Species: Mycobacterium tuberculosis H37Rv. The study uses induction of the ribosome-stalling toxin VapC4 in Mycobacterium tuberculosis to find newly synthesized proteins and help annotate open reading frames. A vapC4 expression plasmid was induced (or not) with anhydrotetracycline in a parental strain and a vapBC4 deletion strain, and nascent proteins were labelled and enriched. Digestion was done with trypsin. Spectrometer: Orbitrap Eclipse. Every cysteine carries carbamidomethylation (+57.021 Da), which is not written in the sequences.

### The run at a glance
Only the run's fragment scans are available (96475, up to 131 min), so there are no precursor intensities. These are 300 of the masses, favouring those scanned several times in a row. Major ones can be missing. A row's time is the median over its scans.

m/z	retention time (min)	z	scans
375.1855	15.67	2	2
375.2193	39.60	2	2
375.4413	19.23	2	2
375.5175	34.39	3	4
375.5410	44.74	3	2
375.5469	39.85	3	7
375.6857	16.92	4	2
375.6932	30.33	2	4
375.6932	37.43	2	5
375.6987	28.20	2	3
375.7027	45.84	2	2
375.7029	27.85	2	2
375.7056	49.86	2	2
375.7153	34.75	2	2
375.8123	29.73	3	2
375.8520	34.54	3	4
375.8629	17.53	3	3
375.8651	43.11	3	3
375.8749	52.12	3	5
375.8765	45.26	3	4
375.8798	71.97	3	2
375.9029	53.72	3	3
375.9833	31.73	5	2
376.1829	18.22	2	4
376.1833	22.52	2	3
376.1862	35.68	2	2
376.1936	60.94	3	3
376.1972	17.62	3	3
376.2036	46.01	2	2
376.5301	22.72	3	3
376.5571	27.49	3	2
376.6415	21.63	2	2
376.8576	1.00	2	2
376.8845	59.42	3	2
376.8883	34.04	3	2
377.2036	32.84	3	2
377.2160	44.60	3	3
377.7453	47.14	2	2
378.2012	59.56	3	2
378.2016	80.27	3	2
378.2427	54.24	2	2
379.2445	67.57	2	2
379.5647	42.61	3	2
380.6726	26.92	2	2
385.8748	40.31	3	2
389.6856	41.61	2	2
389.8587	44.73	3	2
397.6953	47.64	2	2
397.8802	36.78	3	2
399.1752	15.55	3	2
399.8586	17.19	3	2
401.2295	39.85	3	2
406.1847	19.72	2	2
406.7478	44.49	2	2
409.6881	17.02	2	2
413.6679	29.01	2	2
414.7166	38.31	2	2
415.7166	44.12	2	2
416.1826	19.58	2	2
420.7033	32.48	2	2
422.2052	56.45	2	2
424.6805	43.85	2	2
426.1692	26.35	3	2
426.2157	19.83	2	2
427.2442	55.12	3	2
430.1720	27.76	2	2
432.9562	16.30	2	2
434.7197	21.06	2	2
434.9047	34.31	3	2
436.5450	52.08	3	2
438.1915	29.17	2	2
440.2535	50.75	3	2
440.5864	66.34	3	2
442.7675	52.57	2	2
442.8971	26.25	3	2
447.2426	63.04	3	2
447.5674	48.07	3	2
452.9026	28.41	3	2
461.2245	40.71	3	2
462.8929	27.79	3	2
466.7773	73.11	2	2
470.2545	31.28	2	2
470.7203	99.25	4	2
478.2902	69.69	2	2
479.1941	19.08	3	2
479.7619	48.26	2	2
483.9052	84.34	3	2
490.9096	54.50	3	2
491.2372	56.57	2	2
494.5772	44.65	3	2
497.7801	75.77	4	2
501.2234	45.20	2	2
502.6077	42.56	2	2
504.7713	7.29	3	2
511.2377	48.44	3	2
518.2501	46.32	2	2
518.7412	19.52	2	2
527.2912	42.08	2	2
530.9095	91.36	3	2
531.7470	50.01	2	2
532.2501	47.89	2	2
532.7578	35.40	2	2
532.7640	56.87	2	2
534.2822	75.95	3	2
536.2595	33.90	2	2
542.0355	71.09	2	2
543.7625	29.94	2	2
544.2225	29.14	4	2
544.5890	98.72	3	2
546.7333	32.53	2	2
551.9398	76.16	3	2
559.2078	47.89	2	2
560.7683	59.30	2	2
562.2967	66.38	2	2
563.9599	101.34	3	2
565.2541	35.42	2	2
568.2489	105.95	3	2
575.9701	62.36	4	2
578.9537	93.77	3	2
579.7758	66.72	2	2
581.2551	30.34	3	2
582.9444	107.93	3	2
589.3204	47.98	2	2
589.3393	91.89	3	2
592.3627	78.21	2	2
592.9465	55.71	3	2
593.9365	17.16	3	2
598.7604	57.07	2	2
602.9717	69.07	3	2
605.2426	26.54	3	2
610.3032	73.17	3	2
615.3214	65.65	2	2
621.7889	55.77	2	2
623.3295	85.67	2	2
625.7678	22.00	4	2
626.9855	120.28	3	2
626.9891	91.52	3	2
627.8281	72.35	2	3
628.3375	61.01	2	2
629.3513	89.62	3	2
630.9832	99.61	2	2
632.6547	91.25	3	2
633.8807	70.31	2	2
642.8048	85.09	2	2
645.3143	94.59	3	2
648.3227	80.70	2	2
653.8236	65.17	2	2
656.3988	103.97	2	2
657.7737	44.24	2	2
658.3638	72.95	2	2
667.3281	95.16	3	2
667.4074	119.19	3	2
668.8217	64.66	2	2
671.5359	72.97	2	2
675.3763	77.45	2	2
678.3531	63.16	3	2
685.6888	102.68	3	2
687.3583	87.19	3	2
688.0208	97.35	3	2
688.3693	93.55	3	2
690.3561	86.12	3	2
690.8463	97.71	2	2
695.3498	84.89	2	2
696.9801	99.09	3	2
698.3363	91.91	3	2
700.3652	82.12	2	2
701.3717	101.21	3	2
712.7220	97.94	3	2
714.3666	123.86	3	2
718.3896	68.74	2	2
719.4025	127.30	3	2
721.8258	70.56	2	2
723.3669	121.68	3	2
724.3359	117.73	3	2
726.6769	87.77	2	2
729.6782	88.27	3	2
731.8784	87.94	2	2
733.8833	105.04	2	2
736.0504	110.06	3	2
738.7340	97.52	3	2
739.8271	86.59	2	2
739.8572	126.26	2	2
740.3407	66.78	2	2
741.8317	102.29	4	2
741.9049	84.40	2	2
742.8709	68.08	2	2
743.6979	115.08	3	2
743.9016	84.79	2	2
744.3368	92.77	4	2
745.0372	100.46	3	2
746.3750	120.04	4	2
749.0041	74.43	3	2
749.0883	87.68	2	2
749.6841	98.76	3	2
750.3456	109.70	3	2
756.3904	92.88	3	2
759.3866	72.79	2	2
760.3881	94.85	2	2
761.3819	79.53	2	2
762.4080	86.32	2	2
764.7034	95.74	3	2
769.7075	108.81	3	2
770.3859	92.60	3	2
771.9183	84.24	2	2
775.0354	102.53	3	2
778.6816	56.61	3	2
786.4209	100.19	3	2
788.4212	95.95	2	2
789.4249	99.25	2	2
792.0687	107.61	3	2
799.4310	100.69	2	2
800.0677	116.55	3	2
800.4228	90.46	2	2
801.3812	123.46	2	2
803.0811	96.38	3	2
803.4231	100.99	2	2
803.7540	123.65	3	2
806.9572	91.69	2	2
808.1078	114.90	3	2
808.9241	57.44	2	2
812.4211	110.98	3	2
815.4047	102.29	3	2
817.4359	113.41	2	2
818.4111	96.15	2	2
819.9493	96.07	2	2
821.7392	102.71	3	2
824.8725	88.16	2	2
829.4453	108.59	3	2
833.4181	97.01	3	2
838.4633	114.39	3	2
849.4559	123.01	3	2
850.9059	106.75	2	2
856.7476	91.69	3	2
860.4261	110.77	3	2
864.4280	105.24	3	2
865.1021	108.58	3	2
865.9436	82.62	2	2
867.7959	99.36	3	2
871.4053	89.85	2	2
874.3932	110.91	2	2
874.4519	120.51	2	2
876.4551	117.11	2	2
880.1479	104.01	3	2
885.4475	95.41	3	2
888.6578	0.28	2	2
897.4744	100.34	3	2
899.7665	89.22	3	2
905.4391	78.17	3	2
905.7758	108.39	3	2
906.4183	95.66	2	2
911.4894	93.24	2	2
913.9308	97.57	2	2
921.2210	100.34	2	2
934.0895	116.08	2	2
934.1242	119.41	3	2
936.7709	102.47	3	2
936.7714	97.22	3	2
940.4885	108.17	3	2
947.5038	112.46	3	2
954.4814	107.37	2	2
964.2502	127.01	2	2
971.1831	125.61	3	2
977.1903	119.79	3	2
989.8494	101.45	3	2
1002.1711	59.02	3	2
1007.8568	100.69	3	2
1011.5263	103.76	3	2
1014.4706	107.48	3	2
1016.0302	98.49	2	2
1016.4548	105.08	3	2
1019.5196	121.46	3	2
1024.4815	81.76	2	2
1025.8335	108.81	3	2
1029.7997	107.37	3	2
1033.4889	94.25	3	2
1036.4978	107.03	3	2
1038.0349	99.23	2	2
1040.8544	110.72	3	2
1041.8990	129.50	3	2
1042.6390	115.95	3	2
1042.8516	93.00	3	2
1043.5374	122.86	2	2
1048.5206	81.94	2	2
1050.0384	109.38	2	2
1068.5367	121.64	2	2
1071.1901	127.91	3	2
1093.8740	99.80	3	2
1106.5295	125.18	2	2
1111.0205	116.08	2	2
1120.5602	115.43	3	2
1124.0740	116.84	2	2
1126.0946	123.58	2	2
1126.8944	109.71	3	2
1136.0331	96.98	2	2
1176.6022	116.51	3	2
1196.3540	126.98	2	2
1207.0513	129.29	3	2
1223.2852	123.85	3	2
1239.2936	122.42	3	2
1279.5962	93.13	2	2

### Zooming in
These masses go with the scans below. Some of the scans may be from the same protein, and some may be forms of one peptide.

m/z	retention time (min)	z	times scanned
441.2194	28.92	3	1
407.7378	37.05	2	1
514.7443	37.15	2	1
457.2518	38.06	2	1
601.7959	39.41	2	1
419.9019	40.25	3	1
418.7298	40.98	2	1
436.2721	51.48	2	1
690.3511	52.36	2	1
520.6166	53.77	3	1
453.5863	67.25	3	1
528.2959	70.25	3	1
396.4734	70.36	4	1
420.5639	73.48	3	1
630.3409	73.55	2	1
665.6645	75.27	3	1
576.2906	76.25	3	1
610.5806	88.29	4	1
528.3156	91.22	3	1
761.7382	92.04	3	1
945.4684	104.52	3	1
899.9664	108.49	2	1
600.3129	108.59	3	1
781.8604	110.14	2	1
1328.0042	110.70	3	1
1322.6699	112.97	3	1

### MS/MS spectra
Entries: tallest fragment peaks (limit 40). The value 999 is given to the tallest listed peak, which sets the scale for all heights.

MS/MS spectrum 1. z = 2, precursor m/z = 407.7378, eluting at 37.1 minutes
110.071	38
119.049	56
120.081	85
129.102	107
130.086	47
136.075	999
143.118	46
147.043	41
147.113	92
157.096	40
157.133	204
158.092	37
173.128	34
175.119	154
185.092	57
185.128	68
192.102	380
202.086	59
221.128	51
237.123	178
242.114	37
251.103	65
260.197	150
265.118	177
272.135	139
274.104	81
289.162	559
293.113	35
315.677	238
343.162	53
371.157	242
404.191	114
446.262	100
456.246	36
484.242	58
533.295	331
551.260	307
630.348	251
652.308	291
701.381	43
Identified fragments: {"147.11": "y1", "260.20": "y2", "446.26": "y4", "533.30": "y5", "630.35": "y6", "315.68": "y6 2+", "701.38": "y7", "185.13": "b2", "129.10": "y1-H2O", "130.09": "y1-NH3", "157.13": "a2", "242.11": "int. PSG", "274.10": "int. SGE", "371.16": "int. PSGE", "484.24": "int. PSGEL"}
Best candidate: LAPSGELK, 0.99
From: CTP synthase (pyrG, P9WHK7)

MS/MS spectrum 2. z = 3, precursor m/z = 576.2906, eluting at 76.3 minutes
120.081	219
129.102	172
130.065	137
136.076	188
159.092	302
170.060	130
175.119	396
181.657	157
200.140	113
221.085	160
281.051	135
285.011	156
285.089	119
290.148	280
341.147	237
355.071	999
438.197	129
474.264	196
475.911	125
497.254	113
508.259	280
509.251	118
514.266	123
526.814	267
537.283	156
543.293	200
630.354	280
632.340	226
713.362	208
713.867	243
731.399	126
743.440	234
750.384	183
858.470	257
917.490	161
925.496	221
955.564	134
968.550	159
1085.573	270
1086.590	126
Identified fragments: {"175.12": "y1", "290.15": "y2", "632.34": "y5", "731.40": "y6", "917.49": "y7", "1085.57": "y9", "543.29": "y9 2+", "713.36": "y13 2+", "475.91": "y13 3+", "508.26": "y14 3+", "509.25": "b6-H2O", "341.15": "int. PAGD", "438.20": "int. PPAGD", "120.08": "F immonium", "159.09": "W immonium", "713.87": "y13 2+ isotope"}
Best candidate: FGPPAGDPAWVVKDDR, 0.90
From: Phosphoribosylamine--glycine ligase (purD, P9WHM9)

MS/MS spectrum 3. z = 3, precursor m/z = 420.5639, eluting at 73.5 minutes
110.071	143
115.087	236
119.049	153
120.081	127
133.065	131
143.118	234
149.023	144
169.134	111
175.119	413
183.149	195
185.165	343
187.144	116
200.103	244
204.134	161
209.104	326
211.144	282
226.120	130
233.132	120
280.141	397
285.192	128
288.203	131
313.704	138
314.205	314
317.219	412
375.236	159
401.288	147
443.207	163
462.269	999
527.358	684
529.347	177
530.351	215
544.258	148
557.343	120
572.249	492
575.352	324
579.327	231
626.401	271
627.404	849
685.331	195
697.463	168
Identified fragments: {"175.12": "y1", "288.20": "y2", "375.24": "y3", "462.27": "y4", "575.35": "y5", "209.10": "b2", "280.14": "b3", "443.21": "b4", "572.25": "b5", "685.33": "b6", "557.34": "y5-H2O", "314.21": "int. ILS", "110.07": "H immonium"}
Best candidate: AHAYEILSSIR, 0.99
From: Phosphoribosylamine--glycine ligase (purD, P9WHM9)
Probable second peptide in the scan: AAGIPILGK [z=2] - b3 200.10, y2 204.13, y3 317.22, y5 527.36, y7 697.46

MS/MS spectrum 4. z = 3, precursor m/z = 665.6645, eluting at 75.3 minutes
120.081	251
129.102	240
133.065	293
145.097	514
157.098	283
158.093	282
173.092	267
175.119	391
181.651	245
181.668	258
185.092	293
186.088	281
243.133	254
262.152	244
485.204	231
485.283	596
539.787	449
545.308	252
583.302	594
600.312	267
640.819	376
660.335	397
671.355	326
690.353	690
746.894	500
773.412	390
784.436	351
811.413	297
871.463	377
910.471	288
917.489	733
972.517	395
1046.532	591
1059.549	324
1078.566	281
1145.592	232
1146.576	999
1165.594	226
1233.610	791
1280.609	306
Identified fragments: {"175.12": "y1", "545.31": "y5", "660.34": "y6", "773.41": "y7", "910.47": "y8", "1078.57": "y10", "539.79": "y10 2+", "1165.59": "y11", "583.30": "y11 2+", "1280.61": "y12", "640.82": "y12 2+", "690.35": "y13 2+", "746.89": "y14 2+", "811.41": "y15 2+", "173.09": "b2", "158.09": "y1-NH3", "485.20": "b5-H2O", "145.10": "a2", "157.10": "int. SP-CO", "185.09": "int. SP", "186.09": "int. AN", "243.13": "int. EI"}
Best candidate: TANSEIVDSPAHLDAALDR, 0.99
From: Phosphoribosylamine--glycine ligase (purD, P9WHM9)

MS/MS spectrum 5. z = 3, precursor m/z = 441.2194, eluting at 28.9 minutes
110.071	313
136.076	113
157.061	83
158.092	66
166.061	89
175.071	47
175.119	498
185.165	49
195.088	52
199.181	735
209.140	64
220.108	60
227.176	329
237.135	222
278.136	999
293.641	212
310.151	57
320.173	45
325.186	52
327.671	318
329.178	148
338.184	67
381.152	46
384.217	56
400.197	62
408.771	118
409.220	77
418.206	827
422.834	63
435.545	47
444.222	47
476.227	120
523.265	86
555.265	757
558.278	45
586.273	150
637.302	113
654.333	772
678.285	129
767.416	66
Identified fragments: {"175.12": "y1", "338.18": "y2", "409.22": "y3", "523.27": "y4", "637.30": "y5", "586.27": "b4", "293.64": "b4 2+", "400.20": "b6 2+", "158.09": "y1-NH3", "320.17": "y2-H2O", "558.28": "a4", "435.55": "precursor-NH3 3+", "110.07": "H immonium", "136.08": "Y immonium"}
Best candidate: HRYEVNNAYR, 0.99
From: CTP synthase (pyrG, P9WHK7)
Probable second peptide in the scan: LIVHGADR [z=2] - b2 227.18, y4 418.21, y5 555.27, y6 654.33, y7 767.42

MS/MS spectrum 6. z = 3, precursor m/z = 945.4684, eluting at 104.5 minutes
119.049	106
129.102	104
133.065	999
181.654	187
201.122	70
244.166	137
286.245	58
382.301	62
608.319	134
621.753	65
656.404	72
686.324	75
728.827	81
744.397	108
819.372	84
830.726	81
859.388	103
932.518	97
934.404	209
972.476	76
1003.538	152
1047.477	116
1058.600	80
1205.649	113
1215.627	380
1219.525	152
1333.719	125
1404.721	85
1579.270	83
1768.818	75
Identified fragments: {"244.17": "y2", "932.52": "y8", "1003.54": "y9", "1215.63": "y11", "608.32": "y11 2+", "819.37": "b7", "934.40": "b8", "1047.48": "b9", "1219.53": "b11", "129.10": "y1-H2O"}
Best candidate: IALM[Oxidation]CDVDIDGVISTPDAPSIYDIPK, 0.90
From: CTP synthase (pyrG, P9WHK7)

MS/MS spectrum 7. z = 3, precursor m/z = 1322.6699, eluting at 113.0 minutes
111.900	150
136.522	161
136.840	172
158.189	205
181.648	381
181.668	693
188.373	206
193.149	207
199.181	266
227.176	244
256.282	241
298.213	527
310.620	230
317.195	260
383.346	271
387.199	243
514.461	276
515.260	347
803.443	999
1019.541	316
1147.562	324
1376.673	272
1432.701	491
Identified fragments: {"317.20": "y3", "803.44": "y7", "1432.70": "y13", "227.18": "b2", "298.21": "b3", "199.18": "a2"}
Best candidate: ILAMAQPDADGNRPDVVITEIGGTVGDIESQPFLEAAR, 0.60
From: CTP synthase (pyrG, P9WHK7), if the peptide is right

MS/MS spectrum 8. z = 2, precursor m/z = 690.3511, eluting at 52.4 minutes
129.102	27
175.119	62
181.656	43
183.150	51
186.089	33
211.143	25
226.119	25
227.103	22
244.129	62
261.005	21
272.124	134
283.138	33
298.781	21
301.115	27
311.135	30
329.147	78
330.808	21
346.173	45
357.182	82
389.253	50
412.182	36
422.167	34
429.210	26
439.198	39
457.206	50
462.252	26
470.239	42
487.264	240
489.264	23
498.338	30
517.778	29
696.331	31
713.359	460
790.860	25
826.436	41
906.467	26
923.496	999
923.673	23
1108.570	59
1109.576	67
Identified fragments: {"487.26": "y5", "713.36": "y7", "357.18": "y7 2+", "826.44": "y8", "923.50": "y9", "462.25": "y9 2+", "1108.57": "y11", "272.12": "b3", "329.15": "b4", "457.21": "b5", "470.24": "y5-NH3", "696.33": "y7-NH3", "906.47": "y9-NH3", "311.14": "b4-H2O", "439.20": "b5-H2O", "244.13": "a3", "429.21": "a5", "183.15": "int. PL-CO", "186.09": "int. GQ", "211.14": "int. PL", "226.12": "int. QP", "227.10": "int. PE", "283.14": "int. GQP", "1109.58": "y11 isotope"}
Best candidate: DGVGQPLPEPASRG, 0.90
From: CTP synthase (pyrG, P9WHK7)

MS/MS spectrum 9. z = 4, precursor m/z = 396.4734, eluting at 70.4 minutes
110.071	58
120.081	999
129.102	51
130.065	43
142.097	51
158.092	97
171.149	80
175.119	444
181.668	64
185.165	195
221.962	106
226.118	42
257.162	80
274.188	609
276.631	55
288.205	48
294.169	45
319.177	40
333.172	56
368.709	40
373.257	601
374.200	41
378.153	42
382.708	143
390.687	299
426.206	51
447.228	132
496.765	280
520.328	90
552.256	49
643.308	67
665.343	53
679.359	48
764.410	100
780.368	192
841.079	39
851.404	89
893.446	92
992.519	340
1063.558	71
Identified fragments: {"175.12": "y1", "274.19": "y2", "373.26": "y3", "520.33": "y4", "764.41": "b6", "382.71": "b6 2+", "992.52": "b8", "496.77": "b8 2+", "1063.56": "b9", "158.09": "y1-NH3", "257.16": "y2-NH3", "185.17": "a2", "294.17": "int. HR", "447.23": "int. LDAF", "552.26": "int. HREE", "110.07": "H immonium", "120.08": "F immonium"}
Best candidate: VLHREELDAFVVR, 0.99
From: CTP synthase (pyrG, P9WHK7)

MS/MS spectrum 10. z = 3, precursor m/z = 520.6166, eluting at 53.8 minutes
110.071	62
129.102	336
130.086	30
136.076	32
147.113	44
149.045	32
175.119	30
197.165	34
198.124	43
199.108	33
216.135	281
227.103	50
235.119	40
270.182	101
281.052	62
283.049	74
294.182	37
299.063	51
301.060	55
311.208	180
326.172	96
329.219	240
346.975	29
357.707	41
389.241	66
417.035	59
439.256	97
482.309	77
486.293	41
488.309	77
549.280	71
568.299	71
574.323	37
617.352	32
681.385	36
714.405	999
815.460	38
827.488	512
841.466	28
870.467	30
Identified fragments: {"147.11": "y1", "389.24": "y3", "486.29": "y4", "235.12": "b2", "129.10": "y1-H2O", "130.09": "y1-NH3", "110.07": "H immonium"}
Best candidate: HPFVVGTQAHPELK, 0.90
From: CTP synthase (pyrG, P9WHK7)

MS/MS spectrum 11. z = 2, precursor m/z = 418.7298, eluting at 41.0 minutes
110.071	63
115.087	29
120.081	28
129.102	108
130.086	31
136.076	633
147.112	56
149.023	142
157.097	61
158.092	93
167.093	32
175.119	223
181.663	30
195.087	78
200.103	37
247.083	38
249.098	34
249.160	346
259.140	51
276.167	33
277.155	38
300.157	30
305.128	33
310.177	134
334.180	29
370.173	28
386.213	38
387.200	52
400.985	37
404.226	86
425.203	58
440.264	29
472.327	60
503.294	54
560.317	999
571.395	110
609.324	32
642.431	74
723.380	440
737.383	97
Identified fragments: {"147.11": "y1", "310.18": "y2", "425.20": "y3", "609.32": "y5", "737.38": "y7", "157.10": "b2", "130.09": "y1-NH3", "129.10": "a2", "200.10": "int. GAA", "300.16": "int. AID", "136.08": "Y immonium"}
Best candidate: VGAAIDYK, 0.90
From: CTP synthase (pyrG, P9WHK7)

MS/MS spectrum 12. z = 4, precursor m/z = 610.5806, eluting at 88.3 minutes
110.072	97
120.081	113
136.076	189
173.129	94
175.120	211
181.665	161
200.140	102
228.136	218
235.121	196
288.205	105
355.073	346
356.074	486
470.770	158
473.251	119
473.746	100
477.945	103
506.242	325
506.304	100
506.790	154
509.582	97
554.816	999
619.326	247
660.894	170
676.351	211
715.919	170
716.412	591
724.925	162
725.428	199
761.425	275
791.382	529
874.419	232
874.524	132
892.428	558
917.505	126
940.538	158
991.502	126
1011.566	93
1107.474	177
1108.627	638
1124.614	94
Identified fragments: {"175.12": "y1", "761.43": "y6", "1011.57": "y8", "1108.63": "y9", "554.82": "y9 2+", "660.89": "y11 2+", "724.93": "y12 2+", "506.24": "b4", "619.33": "b5", "676.35": "b6", "791.38": "b7", "892.43": "b8", "991.50": "b9", "200.14": "y3-NH3 2+", "715.92": "y12-H2O 2+", "716.41": "y12-NH3 2+", "874.42": "b8-H2O", "228.14": "int. VQ", "235.12": "int. PH", "110.07": "H immonium", "136.08": "Y immonium", "725.43": "y12 2+ isotope"}
Best candidate: RGEYLGDTVQVIPHITDEIKR, 0.99
From: CTP synthase (pyrG, P9WHK7)

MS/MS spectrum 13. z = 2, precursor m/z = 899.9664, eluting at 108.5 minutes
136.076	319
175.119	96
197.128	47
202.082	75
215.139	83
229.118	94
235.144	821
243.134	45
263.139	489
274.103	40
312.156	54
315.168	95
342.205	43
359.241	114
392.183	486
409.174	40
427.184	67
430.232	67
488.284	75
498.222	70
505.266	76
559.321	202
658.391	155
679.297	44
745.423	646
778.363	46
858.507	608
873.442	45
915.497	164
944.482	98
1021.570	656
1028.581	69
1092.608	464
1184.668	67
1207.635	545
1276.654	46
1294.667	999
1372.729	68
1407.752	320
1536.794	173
Identified fragments: {"175.12": "y1", "359.24": "y3", "488.28": "y4", "559.32": "y5", "658.39": "y6", "745.42": "y7", "858.51": "y8", "1021.57": "y9", "1092.61": "y10", "1207.64": "y11", "1294.67": "y12", "1407.75": "y13", "1536.79": "y14", "263.14": "b2", "392.18": "b3", "505.27": "b4", "778.36": "b7", "1276.65": "y12-H2O", "235.14": "a2", "215.14": "int. EL-CO", "229.12": "int. VE", "243.13": "int. EL", "274.10": "int. SDA", "342.21": "int. VEL", "136.08": "Y immonium"}
Best candidate: YVELSDAYLSVAEALR, 0.99
From: CTP synthase (pyrG, P9WHK7)
Probable second peptide in the scan: SNLIGMGVIPLQFPEGK [z=2] - b2 202.08, b3 315.17, y4 430.23, y8 915.50, y9 1028.58, y11 1184.67, y13 1372.73

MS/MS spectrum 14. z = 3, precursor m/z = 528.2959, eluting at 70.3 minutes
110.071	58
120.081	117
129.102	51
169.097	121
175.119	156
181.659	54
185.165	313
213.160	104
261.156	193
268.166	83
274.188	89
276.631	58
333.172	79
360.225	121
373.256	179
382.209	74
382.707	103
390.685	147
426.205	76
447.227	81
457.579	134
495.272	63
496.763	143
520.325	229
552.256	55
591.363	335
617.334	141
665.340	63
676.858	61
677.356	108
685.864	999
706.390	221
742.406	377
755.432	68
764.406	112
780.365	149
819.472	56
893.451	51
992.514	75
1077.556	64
The same neutral mass as scan 9, in a different charge state and at about the same time. Shared peaks include that scan's b6, b6 2+, b8, b8 2+, y1, y2, y3 and y4.
Identified fragments: {"175.12": "y1", "274.19": "y2", "373.26": "y3", "520.33": "y4", "591.36": "y5", "706.39": "y6", "819.47": "y7", "1077.56": "y9", "617.33": "y10 2+", "685.86": "y11 2+", "457.58": "y11 3+", "742.41": "y12 2+", "495.27": "y12 3+", "213.16": "b2", "764.41": "b6", "382.71": "b6 2+", "992.51": "b8", "496.76": "b8 2+", "676.86": "y11-H2O 2+", "677.36": "y11-NH3 2+", "185.17": "a2", "447.23": "int. LDAF", "552.26": "int. HREE", "110.07": "H immonium", "120.08": "F immonium"}
Best candidate: VLHREELDAFVVR, 0.99
From: CTP synthase (pyrG, P9WHK7)

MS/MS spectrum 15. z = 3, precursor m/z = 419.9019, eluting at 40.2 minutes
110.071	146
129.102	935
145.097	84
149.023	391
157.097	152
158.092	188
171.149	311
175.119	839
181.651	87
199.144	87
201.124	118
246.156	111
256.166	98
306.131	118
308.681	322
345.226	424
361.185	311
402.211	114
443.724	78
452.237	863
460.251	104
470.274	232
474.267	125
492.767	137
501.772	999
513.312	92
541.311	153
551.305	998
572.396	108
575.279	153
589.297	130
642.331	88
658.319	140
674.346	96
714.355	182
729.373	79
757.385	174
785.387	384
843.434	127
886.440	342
Identified fragments: {"175.12": "y1", "246.16": "y2", "345.23": "y3", "460.25": "y4", "308.68": "y5 2+", "452.24": "y8 2+", "501.77": "y9 2+", "551.31": "y10 2+", "157.10": "b2", "256.17": "b3", "158.09": "y1-NH3", "714.36": "y6-NH3", "785.39": "y7-NH3", "886.44": "y8-NH3", "443.72": "y8-NH3 2+", "492.77": "y9-H2O 2+", "129.10": "a2", "171.15": "int. VV-CO", "199.14": "int. VV", "201.12": "int. VT"}
Best candidate: GVVVTADRDVAR, 0.99
From: Phosphoribosylamine--glycine ligase (purD, P9WHM9)

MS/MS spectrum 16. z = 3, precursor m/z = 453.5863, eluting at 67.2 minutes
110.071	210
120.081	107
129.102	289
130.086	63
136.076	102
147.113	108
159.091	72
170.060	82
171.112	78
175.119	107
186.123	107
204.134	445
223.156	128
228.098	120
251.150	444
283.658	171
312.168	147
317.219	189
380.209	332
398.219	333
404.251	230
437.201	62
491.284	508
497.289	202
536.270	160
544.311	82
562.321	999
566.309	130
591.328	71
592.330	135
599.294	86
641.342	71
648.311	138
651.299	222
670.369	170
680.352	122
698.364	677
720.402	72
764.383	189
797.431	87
Identified fragments: {"147.11": "y1", "204.13": "y2", "317.22": "y3", "404.25": "y4", "491.28": "y5", "562.32": "y6", "251.15": "b2", "398.22": "b3", "497.29": "b4", "641.34": "b6", "698.36": "b7", "797.43": "b8", "129.10": "y1-H2O", "130.09": "y1-NH3", "186.12": "y2-H2O", "544.31": "y6-H2O", "380.21": "b3-H2O", "566.31": "b5-H2O", "283.66": "b5-H2O 2+", "312.17": "b6-H2O 2+", "680.35": "b7-H2O", "223.16": "a2", "670.37": "a7", "171.11": "int. VA", "110.07": "H immonium", "120.08": "F immonium"}
Best candidate: HLFVSGGVASSLGK, 0.99
From: CTP synthase (pyrG, P9WHK7)

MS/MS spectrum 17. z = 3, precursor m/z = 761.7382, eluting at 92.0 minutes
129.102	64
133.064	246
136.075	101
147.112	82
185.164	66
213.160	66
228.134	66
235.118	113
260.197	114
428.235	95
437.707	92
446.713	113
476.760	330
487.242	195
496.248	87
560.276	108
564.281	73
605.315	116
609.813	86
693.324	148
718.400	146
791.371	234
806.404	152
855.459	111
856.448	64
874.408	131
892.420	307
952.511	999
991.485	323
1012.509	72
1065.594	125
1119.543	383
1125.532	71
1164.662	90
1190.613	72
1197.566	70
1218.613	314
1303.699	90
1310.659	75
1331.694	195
Relative to scan 12, the neutral mass is about 156.10 Da lighter. Shared peaks include scan 12's b7, b8 and b9. Shifted by that mass, divided by the ion's charge: scan 12's y6 to 605.32 (y5 here), y8 to 855.46 (y7 here), y9 to 952.51 (y8 here), y9 2+ to 476.76 (y8 2+ here).
Identified fragments: {"147.11": "y1", "260.20": "y2", "605.32": "y5", "718.40": "y6", "855.46": "y7", "428.24": "y7 2+", "952.51": "y8", "476.76": "y8 2+", "1065.59": "y9", "1164.66": "y10", "791.37": "b7", "892.42": "b8", "446.71": "b8 2+", "991.49": "b9", "496.25": "b9 2+", "1119.54": "b10", "560.28": "b10 2+", "1218.61": "b11", "609.81": "b11 2+", "1331.69": "b12", "1012.51": "b18 2+", "129.10": "y1-H2O", "487.24": "y4-NH3", "874.41": "b8-H2O", "437.71": "b8-H2O 2+", "1190.61": "a11", "1303.70": "a12", "185.16": "int. VI-CO", "213.16": "int. VI", "228.13": "int. VQ", "235.12": "int. PH", "564.28": "int. PHITD", "693.32": "int. PHITDE", "136.08": "Y immonium"}
Best candidate: RGEYLGDTVQVIPHITDEIK, 0.99
From: CTP synthase (pyrG, P9WHK7)

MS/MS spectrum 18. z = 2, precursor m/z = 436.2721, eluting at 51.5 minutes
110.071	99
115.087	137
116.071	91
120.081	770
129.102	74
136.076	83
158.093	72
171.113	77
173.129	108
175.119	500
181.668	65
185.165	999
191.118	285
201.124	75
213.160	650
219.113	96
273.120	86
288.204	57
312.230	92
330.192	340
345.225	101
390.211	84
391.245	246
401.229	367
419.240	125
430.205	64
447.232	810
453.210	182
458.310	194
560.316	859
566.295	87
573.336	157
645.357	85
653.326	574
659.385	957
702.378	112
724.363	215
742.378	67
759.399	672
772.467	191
Identified fragments: {"175.12": "y1", "390.21": "y4", "447.23": "y5", "560.32": "y6", "659.39": "y7", "330.19": "y7 2+", "772.47": "y8", "213.16": "b2", "312.23": "b3", "158.09": "y1-NH3", "430.21": "y5-NH3", "185.17": "a2", "273.12": "int. GSGA"}
Best candidate: VLVIGSGAR, 0.99
From: Phosphoribosylamine--glycine ligase (purD, P9WHM9)
Probable second peptide in the scan: LGEDLAVR [z=2] - b2 171.11, y3 345.23, y4 458.31, y5 573.34, y6 702.38, y7 759.40

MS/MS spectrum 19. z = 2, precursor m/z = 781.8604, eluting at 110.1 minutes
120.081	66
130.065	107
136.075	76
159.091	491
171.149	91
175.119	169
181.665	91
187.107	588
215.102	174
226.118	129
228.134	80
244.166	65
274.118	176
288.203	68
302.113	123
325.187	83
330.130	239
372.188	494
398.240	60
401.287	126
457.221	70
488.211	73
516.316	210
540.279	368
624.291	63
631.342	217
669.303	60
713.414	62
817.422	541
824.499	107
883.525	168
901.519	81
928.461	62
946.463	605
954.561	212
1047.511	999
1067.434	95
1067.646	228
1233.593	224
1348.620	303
Identified fragments: {"175.12": "y1", "288.20": "y2", "401.29": "y3", "516.32": "y4", "631.34": "y5", "817.42": "y6", "946.46": "y7", "1047.51": "y8", "1233.59": "y9", "1348.62": "y10", "215.10": "b2", "330.13": "b3", "928.46": "y7-H2O", "187.11": "a2", "274.12": "int. DW-CO", "302.11": "int. DW", "159.09": "W immonium"}
Best candidate: DVDWTEWDDLLR, 0.99
From: CTP synthase (pyrG, P9WHK7)

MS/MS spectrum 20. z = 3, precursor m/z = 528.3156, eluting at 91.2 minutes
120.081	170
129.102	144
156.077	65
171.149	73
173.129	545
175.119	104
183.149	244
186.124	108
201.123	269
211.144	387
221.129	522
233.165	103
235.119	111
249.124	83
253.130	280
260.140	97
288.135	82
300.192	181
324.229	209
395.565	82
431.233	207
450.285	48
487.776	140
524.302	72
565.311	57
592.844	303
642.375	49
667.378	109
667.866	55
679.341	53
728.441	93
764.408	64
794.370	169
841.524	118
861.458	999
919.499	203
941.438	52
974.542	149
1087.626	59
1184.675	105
Identified fragments: {"175.12": "y1", "450.29": "y3", "565.31": "y4", "764.41": "y6", "861.46": "y7", "431.23": "y7 2+", "974.54": "y8", "487.78": "y8 2+", "1087.63": "y9", "1184.68": "y10", "592.84": "y10 2+", "642.38": "y11 2+", "201.12": "b2", "300.19": "b3", "173.13": "a2", "183.15": "int. PL-CO", "211.14": "int. PL", "324.23": "int. PLL", "120.08": "F immonium"}
Best candidate: TVVVPLLPAQDFKR, 0.99
From: Phosphoribosylamine--glycine ligase (purD, P9WHM9)

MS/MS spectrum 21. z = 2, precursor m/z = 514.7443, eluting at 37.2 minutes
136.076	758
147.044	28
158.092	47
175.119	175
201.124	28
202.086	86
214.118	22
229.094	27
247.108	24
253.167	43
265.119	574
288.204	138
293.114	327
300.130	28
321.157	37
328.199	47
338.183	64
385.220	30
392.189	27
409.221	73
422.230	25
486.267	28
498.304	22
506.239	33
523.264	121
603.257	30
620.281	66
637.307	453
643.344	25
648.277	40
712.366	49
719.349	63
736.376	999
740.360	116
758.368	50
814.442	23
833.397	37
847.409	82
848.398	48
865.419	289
Compared with scan 5, the neutral mass is about 293.16 Da lighter. The peaks in common include scan 5's y1, y2, y3, y4 and y5. Moved by the same mass: that scan's b4 to 293.11 (b2 here).
Identified fragments: {"175.12": "y1", "338.18": "y2", "409.22": "y3", "523.26": "y4", "637.31": "y5", "736.38": "y6", "865.42": "y7", "293.11": "b2", "158.09": "y1-NH3", "321.16": "y2-NH3", "620.28": "y5-NH3", "719.35": "y6-NH3", "847.41": "y7-H2O", "848.40": "y7-NH3", "265.12": "a2", "214.12": "int. VN", "229.09": "int. NN", "300.13": "int. NNA", "136.08": "Y immonium"}
Best candidate: YEVNNAYR, 0.99
From: CTP synthase (pyrG, P9WHK7)
Probable second peptide in the scan: LRDEPELR [z=2] - y2 288.20, b3 385.22, y5 643.34, b6 740.36, y6 758.37

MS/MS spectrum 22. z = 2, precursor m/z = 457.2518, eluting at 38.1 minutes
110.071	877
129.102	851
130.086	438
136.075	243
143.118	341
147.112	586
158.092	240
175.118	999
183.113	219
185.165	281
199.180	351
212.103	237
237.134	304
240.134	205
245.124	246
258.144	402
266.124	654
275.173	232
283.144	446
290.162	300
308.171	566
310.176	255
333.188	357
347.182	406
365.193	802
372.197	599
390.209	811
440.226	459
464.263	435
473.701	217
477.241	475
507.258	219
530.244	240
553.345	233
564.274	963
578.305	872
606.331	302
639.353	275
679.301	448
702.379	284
Identified fragments: {"147.11": "y1", "275.17": "y2", "507.26": "y4", "606.33": "y5", "372.20": "y6 2+", "308.17": "b3", "129.10": "y1-H2O", "130.09": "y1-NH3", "258.14": "y2-NH3", "245.12": "y4-H2O 2+", "290.16": "b3-H2O", "143.12": "a2", "110.07": "H immonium"}
Best candidate: GLHVTMQK, 0.99
From: CTP synthase (pyrG, P9WHK7)
Probable second peptide in the scan: HQVVNLDSSGASR [z=3] - y1 175.12, b2 266.12, y3 333.19, b3 365.19, y4 390.21, b4 464.26, y5 477.24, y6 564.27, b5 578.31, y7 679.30

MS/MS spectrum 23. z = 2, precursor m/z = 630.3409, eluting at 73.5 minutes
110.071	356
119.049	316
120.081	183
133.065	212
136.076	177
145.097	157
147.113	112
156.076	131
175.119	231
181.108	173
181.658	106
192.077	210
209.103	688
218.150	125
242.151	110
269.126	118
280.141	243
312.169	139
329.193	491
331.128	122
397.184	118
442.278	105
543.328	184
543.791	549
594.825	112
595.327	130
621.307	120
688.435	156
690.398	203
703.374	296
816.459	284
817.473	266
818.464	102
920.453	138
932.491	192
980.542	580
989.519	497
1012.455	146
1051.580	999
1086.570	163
Same neutral mass as scan 3, at another charge and at about the same time. Recurring here: scan 3's b2, b3 and y1.
Identified fragments: {"175.12": "y1", "688.44": "y6", "817.47": "y7", "980.54": "y8", "1051.58": "y9", "594.83": "y10 2+", "209.10": "b2", "280.14": "b3", "181.11": "a2", "110.07": "H immonium", "136.08": "Y immonium", "595.33": "y10 2+ isotope"}
Best candidate: AHAYEILSSIR, 0.99
From: Phosphoribosylamine--glycine ligase (purD, P9WHM9)

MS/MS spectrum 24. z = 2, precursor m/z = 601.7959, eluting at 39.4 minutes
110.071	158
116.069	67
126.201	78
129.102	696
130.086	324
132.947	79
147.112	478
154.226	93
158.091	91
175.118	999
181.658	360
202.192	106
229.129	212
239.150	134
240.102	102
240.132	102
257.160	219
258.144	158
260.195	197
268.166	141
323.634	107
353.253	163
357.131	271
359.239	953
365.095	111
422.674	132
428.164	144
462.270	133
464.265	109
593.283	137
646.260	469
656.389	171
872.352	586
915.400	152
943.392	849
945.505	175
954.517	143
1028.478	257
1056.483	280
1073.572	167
Identified fragments: {"147.11": "y1", "260.20": "y2", "656.39": "y6", "464.27": "y8 2+", "646.26": "b5", "323.63": "b5 2+", "872.35": "b7", "943.39": "b8", "1056.48": "b9", "129.10": "y1-H2O", "130.09": "y1-NH3", "428.16": "b7-NH3 2+", "915.40": "a8", "1028.48": "a9", "593.28": "precursor-NH3 2+"}
Best candidate: CDRDVPEALK, 0.99
From: CTP synthase (pyrG, P9WHK7)

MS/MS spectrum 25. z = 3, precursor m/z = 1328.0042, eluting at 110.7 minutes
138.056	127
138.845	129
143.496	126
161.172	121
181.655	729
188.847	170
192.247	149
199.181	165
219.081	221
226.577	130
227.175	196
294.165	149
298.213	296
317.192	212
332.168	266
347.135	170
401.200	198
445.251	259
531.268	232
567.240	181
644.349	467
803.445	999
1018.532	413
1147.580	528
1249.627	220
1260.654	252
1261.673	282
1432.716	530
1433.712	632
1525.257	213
Identified fragments: {"317.19": "y3", "803.45": "y7", "1018.53": "y9", "1147.58": "y10", "1260.65": "y11", "1432.72": "y13", "227.18": "b2", "298.21": "b3", "445.25": "b4", "644.35": "b6", "1249.63": "y24-H2O 2+", "1433.71": "y27-NH3 2+", "199.18": "a2", "219.08": "int. AM[Oxidation]"}
Best candidate: ILAM[Oxidation]AQPDADGNRPDVVITEIGGTVGDIESQPFLEAAR, 0.90
From: CTP synthase (pyrG, P9WHK7)

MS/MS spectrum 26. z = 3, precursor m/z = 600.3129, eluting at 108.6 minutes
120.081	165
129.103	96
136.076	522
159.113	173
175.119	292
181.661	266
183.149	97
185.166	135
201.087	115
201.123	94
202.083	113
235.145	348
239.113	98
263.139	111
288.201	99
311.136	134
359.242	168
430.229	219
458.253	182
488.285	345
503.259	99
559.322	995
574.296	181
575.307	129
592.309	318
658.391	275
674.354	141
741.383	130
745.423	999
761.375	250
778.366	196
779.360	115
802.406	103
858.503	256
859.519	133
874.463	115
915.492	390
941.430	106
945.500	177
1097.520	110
Same neutral mass as scan 13, in a different charge state and at about the same time. Shared peaks include that scan's b7, y1, y3, y4, y5, y6, y7 and y8.
Identified fragments: {"175.12": "y1", "288.20": "y2", "359.24": "y3", "488.29": "y4", "559.32": "y5", "658.39": "y6", "745.42": "y7", "858.50": "y8", "263.14": "b2", "778.37": "b7", "941.43": "b8", "574.30": "b5-H2O", "235.15": "a2", "201.09": "int. AE", "201.12": "int. LS", "136.08": "Y immonium"}
Best candidate: YVELSDAYLSVAEALR, 0.99
From: CTP synthase (pyrG, P9WHK7)

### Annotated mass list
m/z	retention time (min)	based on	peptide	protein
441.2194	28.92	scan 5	HRYEVNNAYR	pyrG
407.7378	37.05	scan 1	LAPSGELK	pyrG
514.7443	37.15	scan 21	YEVNNAYR	pyrG
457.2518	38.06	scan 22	GLHVTMQK	pyrG
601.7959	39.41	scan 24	CDRDVPEALK	pyrG
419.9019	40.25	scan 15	GVVVTADRDVAR	purD
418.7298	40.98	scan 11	VGAAIDYK	pyrG
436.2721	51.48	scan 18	VLVIGSGAR	purD
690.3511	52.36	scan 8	DGVGQPLPEPASRG	pyrG
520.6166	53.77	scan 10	HPFVVGTQAHPELK	pyrG
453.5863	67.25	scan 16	HLFVSGGVASSLGK	pyrG
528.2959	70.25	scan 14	VLHREELDAFVVR	pyrG
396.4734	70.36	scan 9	VLHREELDAFVVR	pyrG
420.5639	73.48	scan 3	AHAYEILSSIR	purD
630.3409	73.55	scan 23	AHAYEILSSIR	purD
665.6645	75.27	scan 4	TANSEIVDSPAHLDAALDR	purD
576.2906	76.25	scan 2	FGPPAGDPAWVVKDDR	purD
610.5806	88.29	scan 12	RGEYLGDTVQVIPHITDEIKR	pyrG
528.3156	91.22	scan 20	TVVVPLLPAQDFKR	purD
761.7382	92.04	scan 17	RGEYLGDTVQVIPHITDEIK	pyrG
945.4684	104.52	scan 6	IALM[Oxidation]CDVDIDGVISTPDAPSIYDIPK	pyrG
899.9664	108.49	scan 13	YVELSDAYLSVAEALR	pyrG
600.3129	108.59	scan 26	YVELSDAYLSVAEALR	pyrG
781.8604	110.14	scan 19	DVDWTEWDDLLR	pyrG
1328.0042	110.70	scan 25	ILAM[Oxidation]AQPDADGNRPDVVITEIGGTVGDIESQPFLEAAR	pyrG
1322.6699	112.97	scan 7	ILAMAQPDADGNRPDVVITEIGGTVGDIESQPFLEAAR (uncertain)	pyrG, if the peptide is right

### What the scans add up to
- Scans 1, 5, 6, 8, 9, 10, 11, 12, 13, 14, 16, 17, 19, 21, 22, 24, 25 and 26: 16 peptides of CTP synthase (pyrG, P9WHK7). These scans cover residues 11-24, 39-46, 111-131, 133-170, 192-199, 224-233, 236-274, 282-293, 310-325, 476-485, 515-528, 542-549 and 573-586 of its 586 residues. Scan 7 may belong here too.
- Scans 2, 3, 4, 15, 18, 20 and 23: 6 peptides of Phosphoribosylamine--glycine ligase (purD, P9WHM9). These scans cover residues 3-11, 117-151, 157-168, 201-214 and 391-401 of its 422 residues.